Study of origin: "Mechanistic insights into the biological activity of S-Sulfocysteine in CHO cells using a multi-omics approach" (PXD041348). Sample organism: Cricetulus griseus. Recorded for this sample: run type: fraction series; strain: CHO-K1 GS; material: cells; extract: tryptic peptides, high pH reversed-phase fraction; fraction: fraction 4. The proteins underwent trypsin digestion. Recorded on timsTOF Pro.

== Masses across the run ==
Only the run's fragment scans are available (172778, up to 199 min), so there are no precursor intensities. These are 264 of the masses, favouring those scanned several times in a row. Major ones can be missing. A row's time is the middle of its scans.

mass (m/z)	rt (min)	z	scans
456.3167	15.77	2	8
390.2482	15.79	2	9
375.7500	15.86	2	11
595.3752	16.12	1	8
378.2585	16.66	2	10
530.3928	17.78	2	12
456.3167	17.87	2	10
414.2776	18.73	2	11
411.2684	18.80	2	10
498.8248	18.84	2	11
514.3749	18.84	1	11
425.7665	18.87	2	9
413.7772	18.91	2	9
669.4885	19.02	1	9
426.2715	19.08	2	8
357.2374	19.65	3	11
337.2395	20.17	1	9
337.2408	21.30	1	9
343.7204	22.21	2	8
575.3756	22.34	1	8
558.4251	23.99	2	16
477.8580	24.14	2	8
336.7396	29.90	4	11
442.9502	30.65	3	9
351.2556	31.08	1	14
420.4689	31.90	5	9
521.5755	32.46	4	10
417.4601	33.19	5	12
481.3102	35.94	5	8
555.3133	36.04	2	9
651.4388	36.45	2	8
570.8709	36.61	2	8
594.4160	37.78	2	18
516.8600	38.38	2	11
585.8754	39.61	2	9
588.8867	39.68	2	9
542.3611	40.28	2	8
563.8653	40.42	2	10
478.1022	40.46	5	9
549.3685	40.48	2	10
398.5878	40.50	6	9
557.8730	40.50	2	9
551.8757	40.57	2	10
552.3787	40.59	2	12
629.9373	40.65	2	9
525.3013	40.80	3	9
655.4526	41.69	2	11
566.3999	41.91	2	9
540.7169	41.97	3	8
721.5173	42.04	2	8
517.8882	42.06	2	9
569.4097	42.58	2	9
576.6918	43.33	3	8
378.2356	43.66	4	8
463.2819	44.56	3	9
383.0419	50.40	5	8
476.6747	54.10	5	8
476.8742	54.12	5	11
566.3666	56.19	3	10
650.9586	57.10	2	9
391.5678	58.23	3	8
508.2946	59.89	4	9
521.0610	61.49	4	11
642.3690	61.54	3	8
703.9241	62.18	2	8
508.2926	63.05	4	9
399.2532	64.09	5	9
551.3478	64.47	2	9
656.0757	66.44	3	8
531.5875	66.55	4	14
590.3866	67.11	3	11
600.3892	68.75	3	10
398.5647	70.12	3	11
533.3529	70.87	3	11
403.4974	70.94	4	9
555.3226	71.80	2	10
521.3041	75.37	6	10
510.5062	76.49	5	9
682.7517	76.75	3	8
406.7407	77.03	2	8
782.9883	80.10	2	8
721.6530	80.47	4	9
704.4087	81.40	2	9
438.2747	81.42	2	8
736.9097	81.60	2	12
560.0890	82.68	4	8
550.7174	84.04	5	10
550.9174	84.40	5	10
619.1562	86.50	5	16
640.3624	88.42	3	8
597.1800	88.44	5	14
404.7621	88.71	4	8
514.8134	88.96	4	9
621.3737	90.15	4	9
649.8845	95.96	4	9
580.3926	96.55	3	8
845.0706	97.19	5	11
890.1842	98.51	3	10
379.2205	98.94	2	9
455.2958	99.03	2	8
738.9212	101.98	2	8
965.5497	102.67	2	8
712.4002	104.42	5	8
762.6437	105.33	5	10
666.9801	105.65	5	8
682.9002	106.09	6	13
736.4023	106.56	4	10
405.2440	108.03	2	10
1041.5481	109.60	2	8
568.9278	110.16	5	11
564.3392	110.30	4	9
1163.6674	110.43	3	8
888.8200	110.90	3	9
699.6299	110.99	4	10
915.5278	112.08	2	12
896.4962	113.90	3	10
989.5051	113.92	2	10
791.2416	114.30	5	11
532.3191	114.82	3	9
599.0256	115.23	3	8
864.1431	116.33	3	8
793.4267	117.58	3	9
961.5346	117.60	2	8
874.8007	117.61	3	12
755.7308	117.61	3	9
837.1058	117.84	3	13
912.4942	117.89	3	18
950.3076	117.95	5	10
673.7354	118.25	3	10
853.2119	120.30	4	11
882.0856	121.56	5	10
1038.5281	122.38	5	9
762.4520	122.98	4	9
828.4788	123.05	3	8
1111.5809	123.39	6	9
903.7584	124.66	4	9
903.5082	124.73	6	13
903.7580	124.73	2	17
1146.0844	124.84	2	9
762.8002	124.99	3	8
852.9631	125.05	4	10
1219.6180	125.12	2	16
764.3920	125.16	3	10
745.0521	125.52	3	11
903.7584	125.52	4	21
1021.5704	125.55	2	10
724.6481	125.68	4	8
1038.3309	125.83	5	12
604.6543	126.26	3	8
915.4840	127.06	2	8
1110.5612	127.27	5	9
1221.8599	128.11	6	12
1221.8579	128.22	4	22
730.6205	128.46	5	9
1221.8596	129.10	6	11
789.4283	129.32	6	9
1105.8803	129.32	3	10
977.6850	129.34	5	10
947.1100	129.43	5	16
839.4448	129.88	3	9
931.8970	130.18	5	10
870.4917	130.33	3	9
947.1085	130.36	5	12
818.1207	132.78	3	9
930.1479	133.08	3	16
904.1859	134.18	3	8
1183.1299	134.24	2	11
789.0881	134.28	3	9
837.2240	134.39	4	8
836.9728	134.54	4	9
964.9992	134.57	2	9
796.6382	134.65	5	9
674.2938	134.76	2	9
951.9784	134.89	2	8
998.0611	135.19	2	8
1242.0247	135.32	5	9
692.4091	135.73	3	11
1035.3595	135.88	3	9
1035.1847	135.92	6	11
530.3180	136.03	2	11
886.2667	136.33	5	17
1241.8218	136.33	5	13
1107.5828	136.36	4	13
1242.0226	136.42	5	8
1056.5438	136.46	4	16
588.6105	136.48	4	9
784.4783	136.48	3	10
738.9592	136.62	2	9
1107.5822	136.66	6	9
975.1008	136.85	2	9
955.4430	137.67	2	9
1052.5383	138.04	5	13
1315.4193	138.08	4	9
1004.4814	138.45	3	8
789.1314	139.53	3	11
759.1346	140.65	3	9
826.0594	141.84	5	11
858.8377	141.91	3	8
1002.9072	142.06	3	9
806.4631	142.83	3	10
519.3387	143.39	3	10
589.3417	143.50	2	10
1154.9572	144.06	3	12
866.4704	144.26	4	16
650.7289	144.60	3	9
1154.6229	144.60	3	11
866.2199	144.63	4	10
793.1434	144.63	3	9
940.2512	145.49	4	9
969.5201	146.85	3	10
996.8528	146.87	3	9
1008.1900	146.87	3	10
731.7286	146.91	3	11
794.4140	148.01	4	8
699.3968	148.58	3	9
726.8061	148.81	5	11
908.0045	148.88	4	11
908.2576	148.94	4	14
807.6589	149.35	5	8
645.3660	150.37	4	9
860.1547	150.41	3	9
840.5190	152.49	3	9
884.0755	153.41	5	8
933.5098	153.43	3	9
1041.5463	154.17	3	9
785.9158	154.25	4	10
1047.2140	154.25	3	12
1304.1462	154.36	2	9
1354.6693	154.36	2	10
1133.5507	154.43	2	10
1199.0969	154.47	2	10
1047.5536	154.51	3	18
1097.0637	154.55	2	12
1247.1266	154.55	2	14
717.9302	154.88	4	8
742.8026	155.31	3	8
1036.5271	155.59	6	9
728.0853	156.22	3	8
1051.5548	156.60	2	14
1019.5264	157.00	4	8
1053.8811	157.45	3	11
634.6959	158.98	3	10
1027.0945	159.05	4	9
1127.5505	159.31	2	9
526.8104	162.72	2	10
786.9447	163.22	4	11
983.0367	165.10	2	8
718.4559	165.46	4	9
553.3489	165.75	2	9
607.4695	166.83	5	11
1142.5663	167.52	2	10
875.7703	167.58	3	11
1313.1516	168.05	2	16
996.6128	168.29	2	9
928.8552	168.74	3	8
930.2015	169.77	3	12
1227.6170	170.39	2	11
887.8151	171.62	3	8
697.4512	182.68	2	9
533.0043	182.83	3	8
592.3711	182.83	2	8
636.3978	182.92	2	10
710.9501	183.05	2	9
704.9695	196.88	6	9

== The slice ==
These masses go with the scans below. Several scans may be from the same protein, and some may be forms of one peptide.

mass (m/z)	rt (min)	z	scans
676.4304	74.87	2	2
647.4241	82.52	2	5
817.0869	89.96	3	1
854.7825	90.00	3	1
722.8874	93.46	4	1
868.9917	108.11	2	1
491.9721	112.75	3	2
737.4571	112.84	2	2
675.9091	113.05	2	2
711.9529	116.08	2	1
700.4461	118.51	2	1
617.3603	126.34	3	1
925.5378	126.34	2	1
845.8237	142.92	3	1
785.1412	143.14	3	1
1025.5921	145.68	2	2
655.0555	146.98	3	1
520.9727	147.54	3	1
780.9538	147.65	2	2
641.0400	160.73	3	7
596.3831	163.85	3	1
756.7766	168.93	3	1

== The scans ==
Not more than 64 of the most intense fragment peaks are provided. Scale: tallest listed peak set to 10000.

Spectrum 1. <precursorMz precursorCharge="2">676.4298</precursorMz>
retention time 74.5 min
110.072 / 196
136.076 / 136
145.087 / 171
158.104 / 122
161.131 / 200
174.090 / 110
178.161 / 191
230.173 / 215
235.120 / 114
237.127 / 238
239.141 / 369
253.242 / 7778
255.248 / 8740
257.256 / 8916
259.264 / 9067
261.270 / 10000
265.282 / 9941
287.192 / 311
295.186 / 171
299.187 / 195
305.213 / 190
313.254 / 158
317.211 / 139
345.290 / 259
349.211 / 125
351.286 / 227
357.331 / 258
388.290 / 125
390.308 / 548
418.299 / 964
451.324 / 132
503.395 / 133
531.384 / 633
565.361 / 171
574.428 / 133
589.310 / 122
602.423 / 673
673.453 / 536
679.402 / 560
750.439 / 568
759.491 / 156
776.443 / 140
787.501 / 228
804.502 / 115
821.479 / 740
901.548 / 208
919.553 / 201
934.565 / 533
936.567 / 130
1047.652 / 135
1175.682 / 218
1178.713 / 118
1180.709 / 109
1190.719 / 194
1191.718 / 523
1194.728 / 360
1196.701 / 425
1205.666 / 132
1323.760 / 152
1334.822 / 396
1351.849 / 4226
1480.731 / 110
What each peak is: 451.324: y1, 565.361: y2, 679.402: y3, 750.439: y4, 821.479: y5, 934.565: y6, 418.299: b1, 531.384: b2, 602.423: b3, 673.453: b4, 787.501: b5, 901.548: b6, 390.308: a1, 503.395: a2, 574.428: a3, 1351.849: precursor, 305.213: intact tag
Top hit: [TMTpro]-IIAANNK[TMTpro] (confidence 90%)
Protein: Inositol-1-monophosphatase (Impa1, A0A8C2N6V6)

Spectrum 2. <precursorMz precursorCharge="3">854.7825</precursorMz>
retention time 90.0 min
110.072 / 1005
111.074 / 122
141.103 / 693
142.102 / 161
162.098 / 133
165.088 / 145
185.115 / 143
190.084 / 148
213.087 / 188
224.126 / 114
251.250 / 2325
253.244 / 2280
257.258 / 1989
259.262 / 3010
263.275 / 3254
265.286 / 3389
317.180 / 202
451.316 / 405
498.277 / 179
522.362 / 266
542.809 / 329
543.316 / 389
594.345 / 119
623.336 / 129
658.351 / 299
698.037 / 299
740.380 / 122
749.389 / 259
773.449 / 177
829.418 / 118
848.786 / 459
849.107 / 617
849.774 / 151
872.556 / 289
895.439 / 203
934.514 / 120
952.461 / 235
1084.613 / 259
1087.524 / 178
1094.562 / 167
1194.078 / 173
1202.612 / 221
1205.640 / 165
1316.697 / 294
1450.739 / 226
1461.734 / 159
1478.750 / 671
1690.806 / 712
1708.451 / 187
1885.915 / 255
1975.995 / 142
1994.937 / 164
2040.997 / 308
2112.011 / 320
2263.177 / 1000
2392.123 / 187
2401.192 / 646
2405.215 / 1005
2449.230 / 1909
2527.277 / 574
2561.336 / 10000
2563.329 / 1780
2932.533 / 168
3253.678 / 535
What each peak is: 451.316: y1, 522.362: y2, 773.449: y4, 1084.613: y7, 542.809: y7 2+, 658.351: b9 2+, 1478.750: b10, 1690.806: b12, 895.439: b13 2+, 952.461: b14 2+, 2040.997: b15, 2112.011: b16, 1461.734: b10-NH3, 1885.915: b14-H2O, 1450.739: a10, 848.786: precursor-H2O 3+, 849.107: precursor-NH3 3+, 110.072: imm H, 111.074: imm H isotope, 543.316: y7 2+ isotope
Top hit: [TMTpro]-IWGNHSSTQYPDVNHAK[TMTpro] (confidence 70%); alternatively something else (confidence 30%)
Protein: Malate dehydrogenase (Mdh1, G3HDQ2), if the peptide is right

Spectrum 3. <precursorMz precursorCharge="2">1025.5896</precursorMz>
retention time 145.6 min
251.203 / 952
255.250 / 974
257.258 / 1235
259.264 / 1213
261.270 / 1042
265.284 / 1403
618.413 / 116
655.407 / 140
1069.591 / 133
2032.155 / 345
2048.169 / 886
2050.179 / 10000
What each peak is: 655.407: y3, 1069.591: y8, 618.413: b3, 2050.179: precursor
Top hit: [TMTpro]-SLLYSIGNGSVFGK[TMTpro] (confidence 60%); alternatively something else (confidence 40%)
Protein: Malate dehydrogenase (Mdh1, G3HDQ2), if the peptide is right

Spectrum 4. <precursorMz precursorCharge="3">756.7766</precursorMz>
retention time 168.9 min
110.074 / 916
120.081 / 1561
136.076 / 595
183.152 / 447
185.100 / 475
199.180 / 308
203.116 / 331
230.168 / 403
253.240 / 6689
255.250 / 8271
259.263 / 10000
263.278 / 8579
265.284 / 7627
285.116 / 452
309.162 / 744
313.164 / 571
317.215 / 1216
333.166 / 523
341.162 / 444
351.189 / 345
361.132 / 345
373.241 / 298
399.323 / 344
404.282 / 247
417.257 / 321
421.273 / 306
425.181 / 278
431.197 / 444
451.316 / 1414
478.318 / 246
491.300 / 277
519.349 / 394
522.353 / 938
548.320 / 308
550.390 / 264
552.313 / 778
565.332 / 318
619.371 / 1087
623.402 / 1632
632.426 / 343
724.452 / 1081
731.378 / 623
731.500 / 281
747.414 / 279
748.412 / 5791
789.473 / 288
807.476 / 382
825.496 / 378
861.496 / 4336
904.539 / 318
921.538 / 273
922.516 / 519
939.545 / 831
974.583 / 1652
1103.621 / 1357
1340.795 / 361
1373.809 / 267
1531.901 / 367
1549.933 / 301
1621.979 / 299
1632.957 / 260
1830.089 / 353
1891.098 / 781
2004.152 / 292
What each peak is: 451.316: y1, 522.353: y2, 623.402: y3, 724.452: y4, 825.496: y5, 939.545: y6, 404.282: b1, 619.371: b3, 748.412: b4, 861.496: b5, 974.583: b6, 1103.621: b7, 921.538: y6-H2O, 922.516: y6-NH3, 731.378: b4-NH3
Top hit: [TMTpro]-VSQEILELLNTTTAK[TMTpro] (confidence 99%)
Protein: Sal-like protein 2 (H671_1g2258, A0A061IJY8)

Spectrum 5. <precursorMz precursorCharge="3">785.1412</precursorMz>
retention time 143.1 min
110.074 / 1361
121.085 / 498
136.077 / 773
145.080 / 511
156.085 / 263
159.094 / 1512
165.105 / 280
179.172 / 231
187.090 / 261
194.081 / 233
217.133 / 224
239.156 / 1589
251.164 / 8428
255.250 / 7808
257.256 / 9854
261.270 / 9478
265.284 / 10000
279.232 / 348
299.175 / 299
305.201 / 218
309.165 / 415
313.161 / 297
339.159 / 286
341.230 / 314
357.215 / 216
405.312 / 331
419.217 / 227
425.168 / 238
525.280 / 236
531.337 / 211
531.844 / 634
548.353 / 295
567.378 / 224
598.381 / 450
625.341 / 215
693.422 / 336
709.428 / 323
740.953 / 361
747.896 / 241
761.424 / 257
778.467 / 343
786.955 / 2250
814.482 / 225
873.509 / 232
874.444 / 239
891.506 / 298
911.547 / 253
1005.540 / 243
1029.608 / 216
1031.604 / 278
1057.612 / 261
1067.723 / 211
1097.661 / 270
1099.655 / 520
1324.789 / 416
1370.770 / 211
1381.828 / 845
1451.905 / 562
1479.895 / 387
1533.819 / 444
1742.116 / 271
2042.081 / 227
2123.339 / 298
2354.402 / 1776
What each peak is: 598.381: y2, 873.509: y4, 1029.608: y6, 531.844: b4 2+, 1324.789: b6, 1381.828: b7, 740.953: b8 2+, 814.482: b9 2+, 709.428: y3-NH3, 136.077: imm Y
Top hit: [TMTpro]-K[TMTpro]LPDVYGVFQFK[TMTpro] (confidence 70%); alternatively something else (confidence 30%)
Protein: Dolichyl-diphosphooligosaccharide--protein glycosyltransferase 48 kDa subunit (Ddost, G3H9T1), if the peptide is right

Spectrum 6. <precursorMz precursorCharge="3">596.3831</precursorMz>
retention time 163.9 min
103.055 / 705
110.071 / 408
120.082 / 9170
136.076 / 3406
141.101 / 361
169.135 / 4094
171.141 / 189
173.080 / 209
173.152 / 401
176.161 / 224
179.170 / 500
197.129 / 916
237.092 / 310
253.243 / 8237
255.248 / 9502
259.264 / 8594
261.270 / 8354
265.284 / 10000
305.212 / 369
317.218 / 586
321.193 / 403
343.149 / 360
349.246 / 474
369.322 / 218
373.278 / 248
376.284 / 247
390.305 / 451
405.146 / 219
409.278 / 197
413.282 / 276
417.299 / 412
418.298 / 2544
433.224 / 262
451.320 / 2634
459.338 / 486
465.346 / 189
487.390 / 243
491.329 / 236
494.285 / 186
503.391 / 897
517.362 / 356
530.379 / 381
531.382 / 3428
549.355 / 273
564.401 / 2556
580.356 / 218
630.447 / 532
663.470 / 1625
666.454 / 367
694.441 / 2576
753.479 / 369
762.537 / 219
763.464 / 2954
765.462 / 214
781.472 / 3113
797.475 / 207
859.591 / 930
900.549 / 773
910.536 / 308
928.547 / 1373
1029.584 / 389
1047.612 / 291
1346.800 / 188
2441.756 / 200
What each peak is: 451.320: y1, 564.401: y2, 663.470: y3, 762.537: y4, 859.591: y5, 418.298: b1, 531.382: b2, 694.441: b3, 781.472: b4, 928.547: b5, 763.464: b4-H2O, 910.536: b5-H2O, 390.305: a1, 503.391: a2, 666.454: a3, 753.479: a4, 900.549: a5, 409.278: int(PVVI), 120.082: imm F, 136.076: imm Y, 305.212: intact tag
Top hit: [TMTpro]-LLYSFPVVIK[TMTpro] (confidence 99%)
Protein: Malate dehydrogenase (Mdh1, G3HDQ2)

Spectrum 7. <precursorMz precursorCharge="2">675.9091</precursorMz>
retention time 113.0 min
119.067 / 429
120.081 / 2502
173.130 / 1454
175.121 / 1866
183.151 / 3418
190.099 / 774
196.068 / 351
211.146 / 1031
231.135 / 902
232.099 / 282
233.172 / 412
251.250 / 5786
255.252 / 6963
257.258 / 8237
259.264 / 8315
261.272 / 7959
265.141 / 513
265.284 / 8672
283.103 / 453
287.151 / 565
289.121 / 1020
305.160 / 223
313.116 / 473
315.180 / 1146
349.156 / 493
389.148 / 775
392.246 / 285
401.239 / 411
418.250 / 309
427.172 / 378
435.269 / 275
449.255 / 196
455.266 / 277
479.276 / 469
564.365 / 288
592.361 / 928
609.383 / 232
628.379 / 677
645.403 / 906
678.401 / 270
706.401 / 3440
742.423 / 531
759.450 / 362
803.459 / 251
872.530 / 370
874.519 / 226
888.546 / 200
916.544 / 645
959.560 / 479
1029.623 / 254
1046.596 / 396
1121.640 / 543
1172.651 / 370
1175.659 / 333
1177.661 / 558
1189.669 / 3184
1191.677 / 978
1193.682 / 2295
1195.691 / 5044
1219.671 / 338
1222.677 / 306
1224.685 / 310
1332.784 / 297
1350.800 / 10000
What each peak is: 175.121: y1, 435.269: y3, 645.403: y5, 759.450: y6, 872.530: y7, 959.560: y8, 392.246: b1, 479.276: b2, 592.361: b3, 706.401: b4, 803.459: b5, 916.544: b6, 1029.623: b7, 305.160: y2-NH3, 418.250: y3-NH3, 628.379: y5-NH3, 742.423: y6-NH3, 564.365: a3, 888.546: a6, 1350.800: precursor, 120.081: imm F
Top hit: [TMTpro]-SSLNPILFR (confidence 90%)
Protein: Dolichyl-diphosphooligosaccharide--protein glycosyltransferase 48 kDa subunit (Ddost, G3H9T1)

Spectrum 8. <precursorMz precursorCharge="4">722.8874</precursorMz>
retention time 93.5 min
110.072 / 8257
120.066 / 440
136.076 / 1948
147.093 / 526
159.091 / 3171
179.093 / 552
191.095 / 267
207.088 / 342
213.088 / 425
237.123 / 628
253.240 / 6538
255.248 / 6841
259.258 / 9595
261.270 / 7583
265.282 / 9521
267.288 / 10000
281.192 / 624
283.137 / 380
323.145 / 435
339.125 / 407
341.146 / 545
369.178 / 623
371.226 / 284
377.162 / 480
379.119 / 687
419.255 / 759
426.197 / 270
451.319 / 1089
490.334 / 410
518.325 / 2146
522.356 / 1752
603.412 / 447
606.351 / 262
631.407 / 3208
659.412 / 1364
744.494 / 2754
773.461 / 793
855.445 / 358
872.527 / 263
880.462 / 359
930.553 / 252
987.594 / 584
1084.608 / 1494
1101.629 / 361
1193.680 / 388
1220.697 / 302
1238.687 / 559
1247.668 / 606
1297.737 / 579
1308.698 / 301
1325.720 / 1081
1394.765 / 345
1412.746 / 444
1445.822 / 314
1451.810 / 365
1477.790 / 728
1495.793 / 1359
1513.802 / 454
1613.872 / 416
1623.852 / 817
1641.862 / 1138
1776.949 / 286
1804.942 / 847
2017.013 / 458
What each peak is: 451.319: y1, 522.356: y2, 659.412: y3, 773.461: y4, 872.527: y5, 1084.608: y7, 1247.668: y8, 419.255: b1, 518.325: b2, 631.407: b3, 744.494: b4, 987.594: b6, 1101.629: b7, 1238.687: b8, 1325.720: b9, 1412.746: b10, 1513.802: b11, 1641.862: b12, 1804.942: b13, 2017.013: b15, 1220.697: b8-H2O, 1308.698: b9-NH3, 1394.765: b10-H2O, 1495.793: b11-H2O, 1623.852: b12-H2O, 490.334: a2, 603.412: a3, 1297.737: a9, 1613.872: a12, 323.145: int(NHA), 426.197: int(PDVN), 110.072: imm H, 136.076: imm Y, 159.091: imm W
Top hit: [TMTpro]-NVIIWGNHSSTQYPDVNHAK[TMTpro] (confidence 99%)
Protein: Malate dehydrogenase (Mdh1, G3HDQ2)

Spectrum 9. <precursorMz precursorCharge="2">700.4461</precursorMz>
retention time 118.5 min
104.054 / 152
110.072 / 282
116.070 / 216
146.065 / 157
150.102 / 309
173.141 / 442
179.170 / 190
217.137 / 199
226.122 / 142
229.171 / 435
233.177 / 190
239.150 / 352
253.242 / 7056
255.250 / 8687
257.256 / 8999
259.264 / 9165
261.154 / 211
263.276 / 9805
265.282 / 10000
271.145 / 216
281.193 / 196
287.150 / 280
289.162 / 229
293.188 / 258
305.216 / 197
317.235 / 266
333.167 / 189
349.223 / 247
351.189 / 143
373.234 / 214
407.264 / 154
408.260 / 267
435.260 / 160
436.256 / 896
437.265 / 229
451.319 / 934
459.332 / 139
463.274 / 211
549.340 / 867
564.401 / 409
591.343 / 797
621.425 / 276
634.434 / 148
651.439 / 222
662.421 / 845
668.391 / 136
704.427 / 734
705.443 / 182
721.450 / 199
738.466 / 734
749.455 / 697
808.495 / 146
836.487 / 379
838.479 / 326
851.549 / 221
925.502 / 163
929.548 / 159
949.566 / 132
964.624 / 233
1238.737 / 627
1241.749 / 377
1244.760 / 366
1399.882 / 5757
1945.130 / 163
What each peak is: 451.319: y1, 564.401: y2, 651.439: y3, 738.466: y4, 851.549: y5, 964.624: y6, 436.256: b1, 549.340: b2, 662.421: b3, 749.455: b4, 836.487: b5, 949.566: b6, 721.450: y4-NH3, 408.260: a1, 634.434: a3, 808.495: a5, 1399.882: precursor, 104.054: imm M, 305.216: intact tag
Top hit: [TMTpro]-MLLSSIK[TMTpro] (confidence 90%)
Protein: Inositol-1-monophosphatase (Impa1, A0A8C2N6V6)

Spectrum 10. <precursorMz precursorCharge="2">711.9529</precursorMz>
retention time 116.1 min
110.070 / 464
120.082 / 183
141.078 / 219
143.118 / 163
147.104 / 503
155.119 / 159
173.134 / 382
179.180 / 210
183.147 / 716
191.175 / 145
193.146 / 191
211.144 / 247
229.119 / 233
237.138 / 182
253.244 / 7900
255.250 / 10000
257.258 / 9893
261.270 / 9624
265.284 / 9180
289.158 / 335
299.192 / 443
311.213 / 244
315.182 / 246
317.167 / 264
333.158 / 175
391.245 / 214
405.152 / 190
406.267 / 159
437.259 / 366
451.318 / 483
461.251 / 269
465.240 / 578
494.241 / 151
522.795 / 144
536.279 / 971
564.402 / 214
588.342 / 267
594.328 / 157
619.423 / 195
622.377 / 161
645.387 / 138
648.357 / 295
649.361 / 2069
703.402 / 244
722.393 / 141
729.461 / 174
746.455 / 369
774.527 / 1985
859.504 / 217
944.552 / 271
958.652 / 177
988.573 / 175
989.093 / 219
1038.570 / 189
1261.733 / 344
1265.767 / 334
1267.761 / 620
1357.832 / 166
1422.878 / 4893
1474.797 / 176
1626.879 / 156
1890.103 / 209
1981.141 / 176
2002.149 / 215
What each peak is: -
Top hit: no reliable match

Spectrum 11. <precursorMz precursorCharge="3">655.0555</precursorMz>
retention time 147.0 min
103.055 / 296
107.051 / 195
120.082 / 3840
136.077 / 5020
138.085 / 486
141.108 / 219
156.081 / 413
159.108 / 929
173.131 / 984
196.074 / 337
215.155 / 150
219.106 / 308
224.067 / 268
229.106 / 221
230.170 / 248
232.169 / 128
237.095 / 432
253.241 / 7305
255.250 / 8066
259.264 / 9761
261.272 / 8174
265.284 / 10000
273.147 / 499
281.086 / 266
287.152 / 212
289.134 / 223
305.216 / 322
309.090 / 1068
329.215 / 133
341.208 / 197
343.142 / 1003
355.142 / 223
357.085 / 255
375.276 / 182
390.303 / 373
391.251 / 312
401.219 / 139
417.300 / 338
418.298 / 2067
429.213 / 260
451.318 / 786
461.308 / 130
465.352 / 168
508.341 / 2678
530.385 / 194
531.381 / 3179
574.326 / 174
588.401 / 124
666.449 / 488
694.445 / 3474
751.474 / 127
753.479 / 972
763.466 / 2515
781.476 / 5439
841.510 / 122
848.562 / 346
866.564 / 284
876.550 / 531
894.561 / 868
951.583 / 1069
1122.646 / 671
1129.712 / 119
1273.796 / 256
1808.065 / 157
What each peak is: 451.318: y1, 508.341: y2, 841.510: y5, 418.298: b1, 531.381: b2, 694.445: b3, 781.476: b4, 894.561: b5, 951.583: b6, 1122.646: b8, 763.466: b4-H2O, 876.550: b5-H2O, 390.303: a1, 666.449: a3, 753.479: a4, 866.564: a5, 120.082: imm F, 136.077: imm Y, 305.216: intact tag
Top hit: [TMTpro]-LLYSIGNGSVFGK[TMTpro] (confidence 99%)
Protein: Malate dehydrogenase (Mdh1, G3HDQ2)

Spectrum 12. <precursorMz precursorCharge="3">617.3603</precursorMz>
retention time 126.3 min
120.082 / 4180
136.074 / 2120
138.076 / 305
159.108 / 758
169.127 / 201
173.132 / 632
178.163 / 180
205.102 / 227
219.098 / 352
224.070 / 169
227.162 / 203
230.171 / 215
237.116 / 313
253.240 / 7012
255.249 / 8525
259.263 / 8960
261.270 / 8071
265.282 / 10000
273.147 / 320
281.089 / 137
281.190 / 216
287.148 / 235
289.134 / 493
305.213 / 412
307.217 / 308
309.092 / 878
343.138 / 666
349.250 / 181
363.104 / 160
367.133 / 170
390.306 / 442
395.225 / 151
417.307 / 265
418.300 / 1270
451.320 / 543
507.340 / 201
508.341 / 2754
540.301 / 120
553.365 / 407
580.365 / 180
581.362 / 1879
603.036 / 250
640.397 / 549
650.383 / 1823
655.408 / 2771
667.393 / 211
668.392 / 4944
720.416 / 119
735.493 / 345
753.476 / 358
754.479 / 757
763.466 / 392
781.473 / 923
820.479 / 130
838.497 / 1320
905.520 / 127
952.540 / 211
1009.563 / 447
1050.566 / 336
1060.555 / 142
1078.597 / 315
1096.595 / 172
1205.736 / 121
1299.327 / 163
Compared with scan 11, this peptide measures about 113.09 Da lighter. Recurring here: that scan's b1, y1 and y2. Moved by the same mass: that scan's b3 to 581.362 (b2 here), b4 to 668.392 (b3 here), b5 to 781.473 (b4 here), b6 to 838.497 (b5 here), b8 to 1009.563 (b7 here).
What each peak is: 451.320: y1, 508.341: y2, 655.408: y3, 754.479: y4, 418.300: b1, 581.362: b2, 668.392: b3, 781.473: b4, 838.497: b5, 952.540: b6, 1009.563: b7, 1096.595: b8, 650.383: b3-H2O, 763.466: b4-H2O, 820.479: b5-H2O, 390.306: a1, 553.365: a2, 640.397: a3, 120.082: imm F, 136.074: imm Y, 305.213: intact tag
Top hit: [TMTpro]-LYSIGNGSVFGK[TMTpro] (confidence 99%)
Protein: Malate dehydrogenase (Mdh1, G3HDQ2)

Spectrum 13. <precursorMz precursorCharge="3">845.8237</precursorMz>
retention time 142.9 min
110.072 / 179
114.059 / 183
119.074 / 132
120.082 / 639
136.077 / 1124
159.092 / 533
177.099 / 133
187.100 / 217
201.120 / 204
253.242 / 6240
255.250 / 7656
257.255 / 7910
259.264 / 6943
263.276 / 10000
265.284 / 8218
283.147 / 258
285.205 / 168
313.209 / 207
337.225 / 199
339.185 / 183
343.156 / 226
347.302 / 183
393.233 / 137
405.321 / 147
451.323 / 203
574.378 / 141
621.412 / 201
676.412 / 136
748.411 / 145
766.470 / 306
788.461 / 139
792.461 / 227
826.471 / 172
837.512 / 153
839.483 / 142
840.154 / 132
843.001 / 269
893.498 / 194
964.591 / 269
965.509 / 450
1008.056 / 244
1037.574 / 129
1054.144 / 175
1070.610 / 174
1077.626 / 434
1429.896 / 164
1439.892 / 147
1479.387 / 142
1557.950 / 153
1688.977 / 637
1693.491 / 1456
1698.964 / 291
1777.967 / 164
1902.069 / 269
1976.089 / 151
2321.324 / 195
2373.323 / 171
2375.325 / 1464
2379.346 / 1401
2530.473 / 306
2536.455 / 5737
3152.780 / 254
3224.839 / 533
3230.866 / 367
What each peak is: 451.323: y1, 837.512: y4, 1976.089: y11, 792.461: b9 2+, 1698.964: b10, 893.498: b11 2+, 840.154: precursor-NH3 3+, 136.077: imm Y, 159.092: imm W
Top hit: [TMTpro]-VGVYEALK[TMTpro]DDSWLK[TMTpro] (confidence 30%); alternatively something else (confidence 70%)
Protein: Malate dehydrogenase (Mdh1, G3HDQ2), if the peptide is right

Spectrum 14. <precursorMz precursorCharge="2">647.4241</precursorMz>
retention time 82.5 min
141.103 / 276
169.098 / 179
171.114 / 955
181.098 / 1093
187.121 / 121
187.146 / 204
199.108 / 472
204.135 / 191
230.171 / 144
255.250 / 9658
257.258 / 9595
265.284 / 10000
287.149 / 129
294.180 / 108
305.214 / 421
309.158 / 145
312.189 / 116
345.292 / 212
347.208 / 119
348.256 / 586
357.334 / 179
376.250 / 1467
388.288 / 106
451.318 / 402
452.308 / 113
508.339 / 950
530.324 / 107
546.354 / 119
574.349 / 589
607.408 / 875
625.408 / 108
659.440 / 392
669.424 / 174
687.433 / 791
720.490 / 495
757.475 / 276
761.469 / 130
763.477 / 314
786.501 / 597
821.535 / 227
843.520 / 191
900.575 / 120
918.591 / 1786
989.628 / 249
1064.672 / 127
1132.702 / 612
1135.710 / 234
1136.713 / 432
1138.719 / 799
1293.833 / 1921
What each peak is: 451.318: y1, 508.339: y2, 607.408: y3, 720.490: y4, 821.535: y5, 918.591: y6, 376.250: b1, 574.349: b3, 687.433: b4, 786.501: b5, 843.520: b6, 900.575: y6-H2O, 669.424: b4-H2O, 348.256: a1, 546.354: a3, 659.440: a4, 1293.833: precursor, 305.214: intact tag
Top hit: [TMTpro]-APTIVGK[TMTpro] (confidence 99%)
Protein: Dolichyl-diphosphooligosaccharide--protein glycosyltransferase 48 kDa subunit (Ddost, G3H9T1)

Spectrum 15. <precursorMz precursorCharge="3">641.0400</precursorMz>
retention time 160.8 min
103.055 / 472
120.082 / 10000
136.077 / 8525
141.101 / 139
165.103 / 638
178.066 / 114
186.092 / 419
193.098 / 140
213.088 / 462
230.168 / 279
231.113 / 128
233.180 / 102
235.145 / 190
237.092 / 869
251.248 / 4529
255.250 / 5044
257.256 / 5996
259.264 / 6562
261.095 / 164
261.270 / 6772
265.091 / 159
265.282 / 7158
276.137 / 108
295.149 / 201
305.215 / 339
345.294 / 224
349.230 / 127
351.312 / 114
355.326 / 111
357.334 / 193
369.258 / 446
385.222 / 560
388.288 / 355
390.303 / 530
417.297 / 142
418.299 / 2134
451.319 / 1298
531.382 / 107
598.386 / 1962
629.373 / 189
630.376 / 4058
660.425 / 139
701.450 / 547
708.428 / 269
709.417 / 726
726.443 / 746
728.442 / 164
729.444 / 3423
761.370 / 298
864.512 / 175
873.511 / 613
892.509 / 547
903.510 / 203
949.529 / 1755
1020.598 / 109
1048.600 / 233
What each peak is: 451.319: y1, 598.386: y2, 726.443: y3, 873.511: y4, 418.299: b1, 630.376: b3, 729.444: b4, 892.509: b5, 949.529: b6, 1048.600: b7, 709.417: y3-NH3, 390.303: a1, 701.450: a4, 864.512: a5, 1020.598: a7, 213.088: int(PD), 120.082: imm F, 136.077: imm Y, 305.215: intact tag
Top hit: [TMTpro]-LPDVYGVFQFK[TMTpro] (confidence 99%)
Protein: Dolichyl-diphosphooligosaccharide--protein glycosyltransferase 48 kDa subunit (Ddost, G3H9T1)

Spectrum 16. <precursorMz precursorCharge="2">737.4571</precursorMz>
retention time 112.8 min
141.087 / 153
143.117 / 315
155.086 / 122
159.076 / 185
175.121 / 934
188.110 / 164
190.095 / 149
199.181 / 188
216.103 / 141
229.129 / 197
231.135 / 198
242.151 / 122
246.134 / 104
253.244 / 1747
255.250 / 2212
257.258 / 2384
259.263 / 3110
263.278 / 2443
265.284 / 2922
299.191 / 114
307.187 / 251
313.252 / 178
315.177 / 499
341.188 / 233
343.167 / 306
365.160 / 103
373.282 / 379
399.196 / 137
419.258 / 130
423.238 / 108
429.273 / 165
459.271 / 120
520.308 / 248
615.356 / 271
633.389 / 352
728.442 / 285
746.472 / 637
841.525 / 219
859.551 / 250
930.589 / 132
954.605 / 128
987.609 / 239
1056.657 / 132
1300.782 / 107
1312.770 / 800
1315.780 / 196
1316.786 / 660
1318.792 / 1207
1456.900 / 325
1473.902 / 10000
What each peak is: 175.121: y1, 615.356: y6, 728.442: y7, 841.525: y8, 954.605: y9, 419.258: b1, 520.308: b2, 633.389: b3, 746.472: b4, 859.551: b5, 930.589: b6, 987.609: b7, 229.129: y2-NH3, 1473.902: precursor
Top hit: [TMTpro]-NTLLIAGLQAR (confidence 90%)
Protein: Dolichyl-diphosphooligosaccharide--protein glycosyltransferase 48 kDa subunit (Ddost, G3H9T1)

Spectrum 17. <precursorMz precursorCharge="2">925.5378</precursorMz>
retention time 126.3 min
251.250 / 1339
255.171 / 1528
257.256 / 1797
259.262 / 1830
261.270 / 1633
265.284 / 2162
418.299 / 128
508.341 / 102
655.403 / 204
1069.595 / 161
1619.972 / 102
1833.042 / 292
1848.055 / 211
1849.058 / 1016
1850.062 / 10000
The same neutral mass as scan 12, in a different charge state and at about the same time. The peaks in common include that scan's b1, y2 and y3.
What each peak is: 508.341: y2, 655.403: y3, 1069.595: y8, 418.299: b1, 1850.062: precursor
Top hit: [TMTpro]-LYSIGNGSVFGK[TMTpro] (confidence 90%)
Protein: Malate dehydrogenase (Mdh1, G3HDQ2)

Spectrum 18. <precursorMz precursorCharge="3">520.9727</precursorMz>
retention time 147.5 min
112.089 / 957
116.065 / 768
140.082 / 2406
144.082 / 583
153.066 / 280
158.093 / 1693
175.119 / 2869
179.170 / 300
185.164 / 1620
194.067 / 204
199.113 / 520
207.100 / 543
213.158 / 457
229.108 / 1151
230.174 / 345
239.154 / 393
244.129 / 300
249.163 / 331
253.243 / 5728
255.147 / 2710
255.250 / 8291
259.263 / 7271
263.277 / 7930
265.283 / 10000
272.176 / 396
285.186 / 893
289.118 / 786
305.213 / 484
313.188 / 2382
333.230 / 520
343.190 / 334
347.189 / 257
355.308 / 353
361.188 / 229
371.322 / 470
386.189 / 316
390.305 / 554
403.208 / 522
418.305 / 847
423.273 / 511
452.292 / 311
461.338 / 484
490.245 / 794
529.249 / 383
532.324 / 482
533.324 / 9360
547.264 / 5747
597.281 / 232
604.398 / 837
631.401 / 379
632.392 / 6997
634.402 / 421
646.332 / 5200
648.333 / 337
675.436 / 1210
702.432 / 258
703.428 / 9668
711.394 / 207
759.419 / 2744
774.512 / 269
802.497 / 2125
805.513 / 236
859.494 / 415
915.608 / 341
What each peak is: 175.119: y1, 272.176: y2, 403.208: y3, 490.245: y4, 547.264: y5, 646.332: y6, 759.419: y7, 533.324: b2, 632.392: b3, 703.428: b4, 802.497: b5, 158.093: y1-NH3, 255.147: y2-NH3, 386.189: y3-NH3, 529.249: y5-H2O, 390.305: a1, 604.398: a3, 675.436: a4, 185.164: int(VL-CO), 213.158: int(VL), 244.129: int(VGS), 305.213: intact tag
Top hit: [TMTpro]-LDVAVLVGSMPR (confidence 99%)
Protein: Malate dehydrogenase (Mdh1, G3HDQ2)

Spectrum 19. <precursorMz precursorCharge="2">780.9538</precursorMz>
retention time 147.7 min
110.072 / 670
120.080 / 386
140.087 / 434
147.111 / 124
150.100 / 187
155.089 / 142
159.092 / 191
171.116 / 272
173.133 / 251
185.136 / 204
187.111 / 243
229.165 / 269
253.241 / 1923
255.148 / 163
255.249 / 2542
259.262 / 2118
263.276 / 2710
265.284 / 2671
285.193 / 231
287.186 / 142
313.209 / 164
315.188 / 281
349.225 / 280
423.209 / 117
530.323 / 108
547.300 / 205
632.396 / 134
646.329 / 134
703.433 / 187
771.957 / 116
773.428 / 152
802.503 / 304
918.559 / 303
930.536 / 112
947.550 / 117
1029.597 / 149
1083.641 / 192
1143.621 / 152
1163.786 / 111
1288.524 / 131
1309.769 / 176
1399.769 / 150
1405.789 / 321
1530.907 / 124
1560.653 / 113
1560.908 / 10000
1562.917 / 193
The same neutral mass as scan 18, in a different charge state and at about the same time. Shared peaks include scan 18's b3, b4 and b5.
What each peak is: 1143.621: y11, 632.396: b3, 703.433: b4, 802.503: b5, 255.148: y2-NH3, 771.957: precursor-H2O 2+, 1560.908: precursor
Top hit: [TMTpro]-LDVAVLVGSMPR (confidence 80%); alternatively something else (confidence 20%)
Protein: Malate dehydrogenase (Mdh1, G3HDQ2), if the peptide is right

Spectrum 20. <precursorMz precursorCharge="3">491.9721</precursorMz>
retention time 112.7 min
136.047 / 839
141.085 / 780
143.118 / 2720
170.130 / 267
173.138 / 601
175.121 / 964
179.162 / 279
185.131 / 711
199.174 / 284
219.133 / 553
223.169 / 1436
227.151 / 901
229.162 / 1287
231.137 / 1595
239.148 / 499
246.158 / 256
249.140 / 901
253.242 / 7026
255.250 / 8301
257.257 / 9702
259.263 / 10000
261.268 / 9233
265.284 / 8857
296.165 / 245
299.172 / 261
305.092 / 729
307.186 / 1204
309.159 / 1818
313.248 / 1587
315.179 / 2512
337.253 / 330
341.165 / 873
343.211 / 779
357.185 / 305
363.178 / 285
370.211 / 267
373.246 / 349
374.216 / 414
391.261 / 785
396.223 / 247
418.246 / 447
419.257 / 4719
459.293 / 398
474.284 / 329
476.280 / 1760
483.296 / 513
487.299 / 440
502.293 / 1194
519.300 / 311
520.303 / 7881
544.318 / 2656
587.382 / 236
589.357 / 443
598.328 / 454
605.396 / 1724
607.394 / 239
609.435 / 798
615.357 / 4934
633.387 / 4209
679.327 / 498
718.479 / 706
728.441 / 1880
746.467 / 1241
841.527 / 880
Same neutral mass as scan 16, at another charge and at about the same time. The peaks in common include scan 16's b1, b2, b3, b4, y1, y6, y7 and y8.
What each peak is: 175.121: y1, 246.158: y2, 374.216: y3, 487.299: y4, 544.318: y5, 615.357: y6, 728.441: y7, 841.527: y8, 419.257: b1, 520.303: b2, 633.387: b3, 746.467: b4, 357.185: y3-NH3, 598.328: y6-NH3, 502.293: b2-H2O, 391.261: a1, 605.396: a3, 718.479: a4, 299.172: int(GLQ), 370.211: int(AGLQ)
Top hit: [TMTpro]-NTLLIAGLQAR (confidence 99%)
Protein: Dolichyl-diphosphooligosaccharide--protein glycosyltransferase 48 kDa subunit (Ddost, G3H9T1)

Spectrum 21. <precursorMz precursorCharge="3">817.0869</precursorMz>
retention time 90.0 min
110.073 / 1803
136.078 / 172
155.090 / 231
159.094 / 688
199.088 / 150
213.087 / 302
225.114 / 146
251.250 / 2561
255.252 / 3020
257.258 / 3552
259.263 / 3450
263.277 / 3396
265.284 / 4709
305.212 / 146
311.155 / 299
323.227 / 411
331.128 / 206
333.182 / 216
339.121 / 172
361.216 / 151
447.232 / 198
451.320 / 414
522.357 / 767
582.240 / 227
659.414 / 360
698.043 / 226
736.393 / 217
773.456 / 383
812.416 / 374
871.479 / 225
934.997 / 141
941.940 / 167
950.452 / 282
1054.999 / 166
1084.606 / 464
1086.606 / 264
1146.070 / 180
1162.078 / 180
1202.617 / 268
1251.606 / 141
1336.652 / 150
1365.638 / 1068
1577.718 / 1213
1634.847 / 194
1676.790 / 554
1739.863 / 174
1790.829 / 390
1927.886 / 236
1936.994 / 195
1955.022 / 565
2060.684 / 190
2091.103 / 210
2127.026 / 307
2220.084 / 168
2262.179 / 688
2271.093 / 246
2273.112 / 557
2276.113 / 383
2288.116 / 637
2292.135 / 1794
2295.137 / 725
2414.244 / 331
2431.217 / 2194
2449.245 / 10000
Relative to scan 8, this peptide measures about 439.28 Da lighter. The peaks in common include that scan's y1, y2, y3, y4 and y7. Shifted by that mass: that scan's b13 to 1365.638 (b9 here), b15 to 1577.718 (b11 here).
What each peak is: 451.320: y1, 522.357: y2, 659.414: y3, 773.456: y4, 1084.606: y7, 1365.638: b9, 1577.718: b11, 1676.790: b12, 1790.829: b13, 1927.886: b14, 2449.245: precursor, 110.073: imm H, 136.078: imm Y, 159.094: imm W, 305.212: intact tag
Top hit: [TMTpro]-WGNHSSTQYPDVNHAK[TMTpro] (confidence 80%); alternatively something else (confidence 20%)
Protein: Malate dehydrogenase (Mdh1, G3HDQ2), if the peptide is right

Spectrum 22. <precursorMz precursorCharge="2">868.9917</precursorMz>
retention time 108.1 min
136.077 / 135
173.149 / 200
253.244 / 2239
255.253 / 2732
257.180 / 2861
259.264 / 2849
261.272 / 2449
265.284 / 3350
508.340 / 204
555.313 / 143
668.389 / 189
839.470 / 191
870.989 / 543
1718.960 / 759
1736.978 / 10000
Compared with scan 12, the neutral mass is about 113.09 Da lighter. The peaks in common include that scan's y2. Moved by the same mass: that scan's b3 to 555.313 (b2 here), b4 to 668.389 (b3 here).
What each peak is: 508.340: y2, 555.313: b2, 668.389: b3, 839.470: b5, 1736.978: precursor, 136.077: imm Y
Top hit: [TMTpro]-YSIGNGSVFGK[TMTpro] (confidence 90%)
Protein: Malate dehydrogenase (Mdh1, G3HDQ2)

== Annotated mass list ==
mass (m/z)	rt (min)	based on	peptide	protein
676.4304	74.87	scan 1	[TMTpro]-IIAANNK[TMTpro]	Impa1
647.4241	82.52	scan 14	[TMTpro]-APTIVGK[TMTpro]	Ddost
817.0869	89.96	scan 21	[TMTpro]-WGNHSSTQYPDVNHAK[TMTpro] (uncertain)	Mdh1, if the peptide is right
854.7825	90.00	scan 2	[TMTpro]-IWGNHSSTQYPDVNHAK[TMTpro] (uncertain)	Mdh1, if the peptide is right
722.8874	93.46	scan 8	[TMTpro]-NVIIWGNHSSTQYPDVNHAK[TMTpro]	Mdh1
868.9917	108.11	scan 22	[TMTpro]-YSIGNGSVFGK[TMTpro]	Mdh1
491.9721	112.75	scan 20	[TMTpro]-NTLLIAGLQAR	Ddost
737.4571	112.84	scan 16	[TMTpro]-NTLLIAGLQAR	Ddost
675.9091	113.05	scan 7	[TMTpro]-SSLNPILFR	Ddost
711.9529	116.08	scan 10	no label	-
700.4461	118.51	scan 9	[TMTpro]-MLLSSIK[TMTpro]	Impa1
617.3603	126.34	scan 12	[TMTpro]-LYSIGNGSVFGK[TMTpro]	Mdh1
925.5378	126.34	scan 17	[TMTpro]-LYSIGNGSVFGK[TMTpro]	Mdh1
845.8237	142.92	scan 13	[TMTpro]-VGVYEALK[TMTpro]DDSWLK[TMTpro] (only a guess)	Mdh1, if the peptide is right
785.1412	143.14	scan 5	[TMTpro]-K[TMTpro]LPDVYGVFQFK[TMTpro] (uncertain)	Ddost, if the peptide is right
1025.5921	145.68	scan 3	[TMTpro]-SLLYSIGNGSVFGK[TMTpro] (uncertain)	Mdh1, if the peptide is right
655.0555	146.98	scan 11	[TMTpro]-LLYSIGNGSVFGK[TMTpro]	Mdh1
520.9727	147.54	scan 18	[TMTpro]-LDVAVLVGSMPR	Mdh1
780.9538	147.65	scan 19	[TMTpro]-LDVAVLVGSMPR (uncertain)	Mdh1, if the peptide is right
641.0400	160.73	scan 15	[TMTpro]-LPDVYGVFQFK[TMTpro]	Ddost
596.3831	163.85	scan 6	[TMTpro]-LLYSFPVVIK[TMTpro]	Mdh1
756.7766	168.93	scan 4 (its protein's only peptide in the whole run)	[TMTpro]-VSQEILELLNTTTAK[TMTpro]	Sal-like protein 2 (A0A061IJY8) (rests on one peptide)

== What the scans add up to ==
- Scans 1 and 9: 2 peptides of Inositol-1-monophosphatase (Impa1, A0A8C2N6V6). These scans cover residues 53-59 and 250-256 of its 277 residues.
- Scans 6, 8, 11, 12, 17, 18 and 22: 6 peptides of Malate dehydrogenase (Mdh1, G3HDQ2). These scans cover residues 20-32, 81-92, 180-199 and 284-293 of its 334 residues. Scans 2, 3, 13, 19 and 21 may belong here too.
- Scans 7, 14, 15, 16 and 20: 4 peptides of Dolichyl-diphosphooligosaccharide--protein glycosyltransferase 48 kDa subunit (Ddost, G3H9T1). These scans cover residues 168-183, 225-235 and 366-376 of its 441 residues. Scan 5 may belong here too.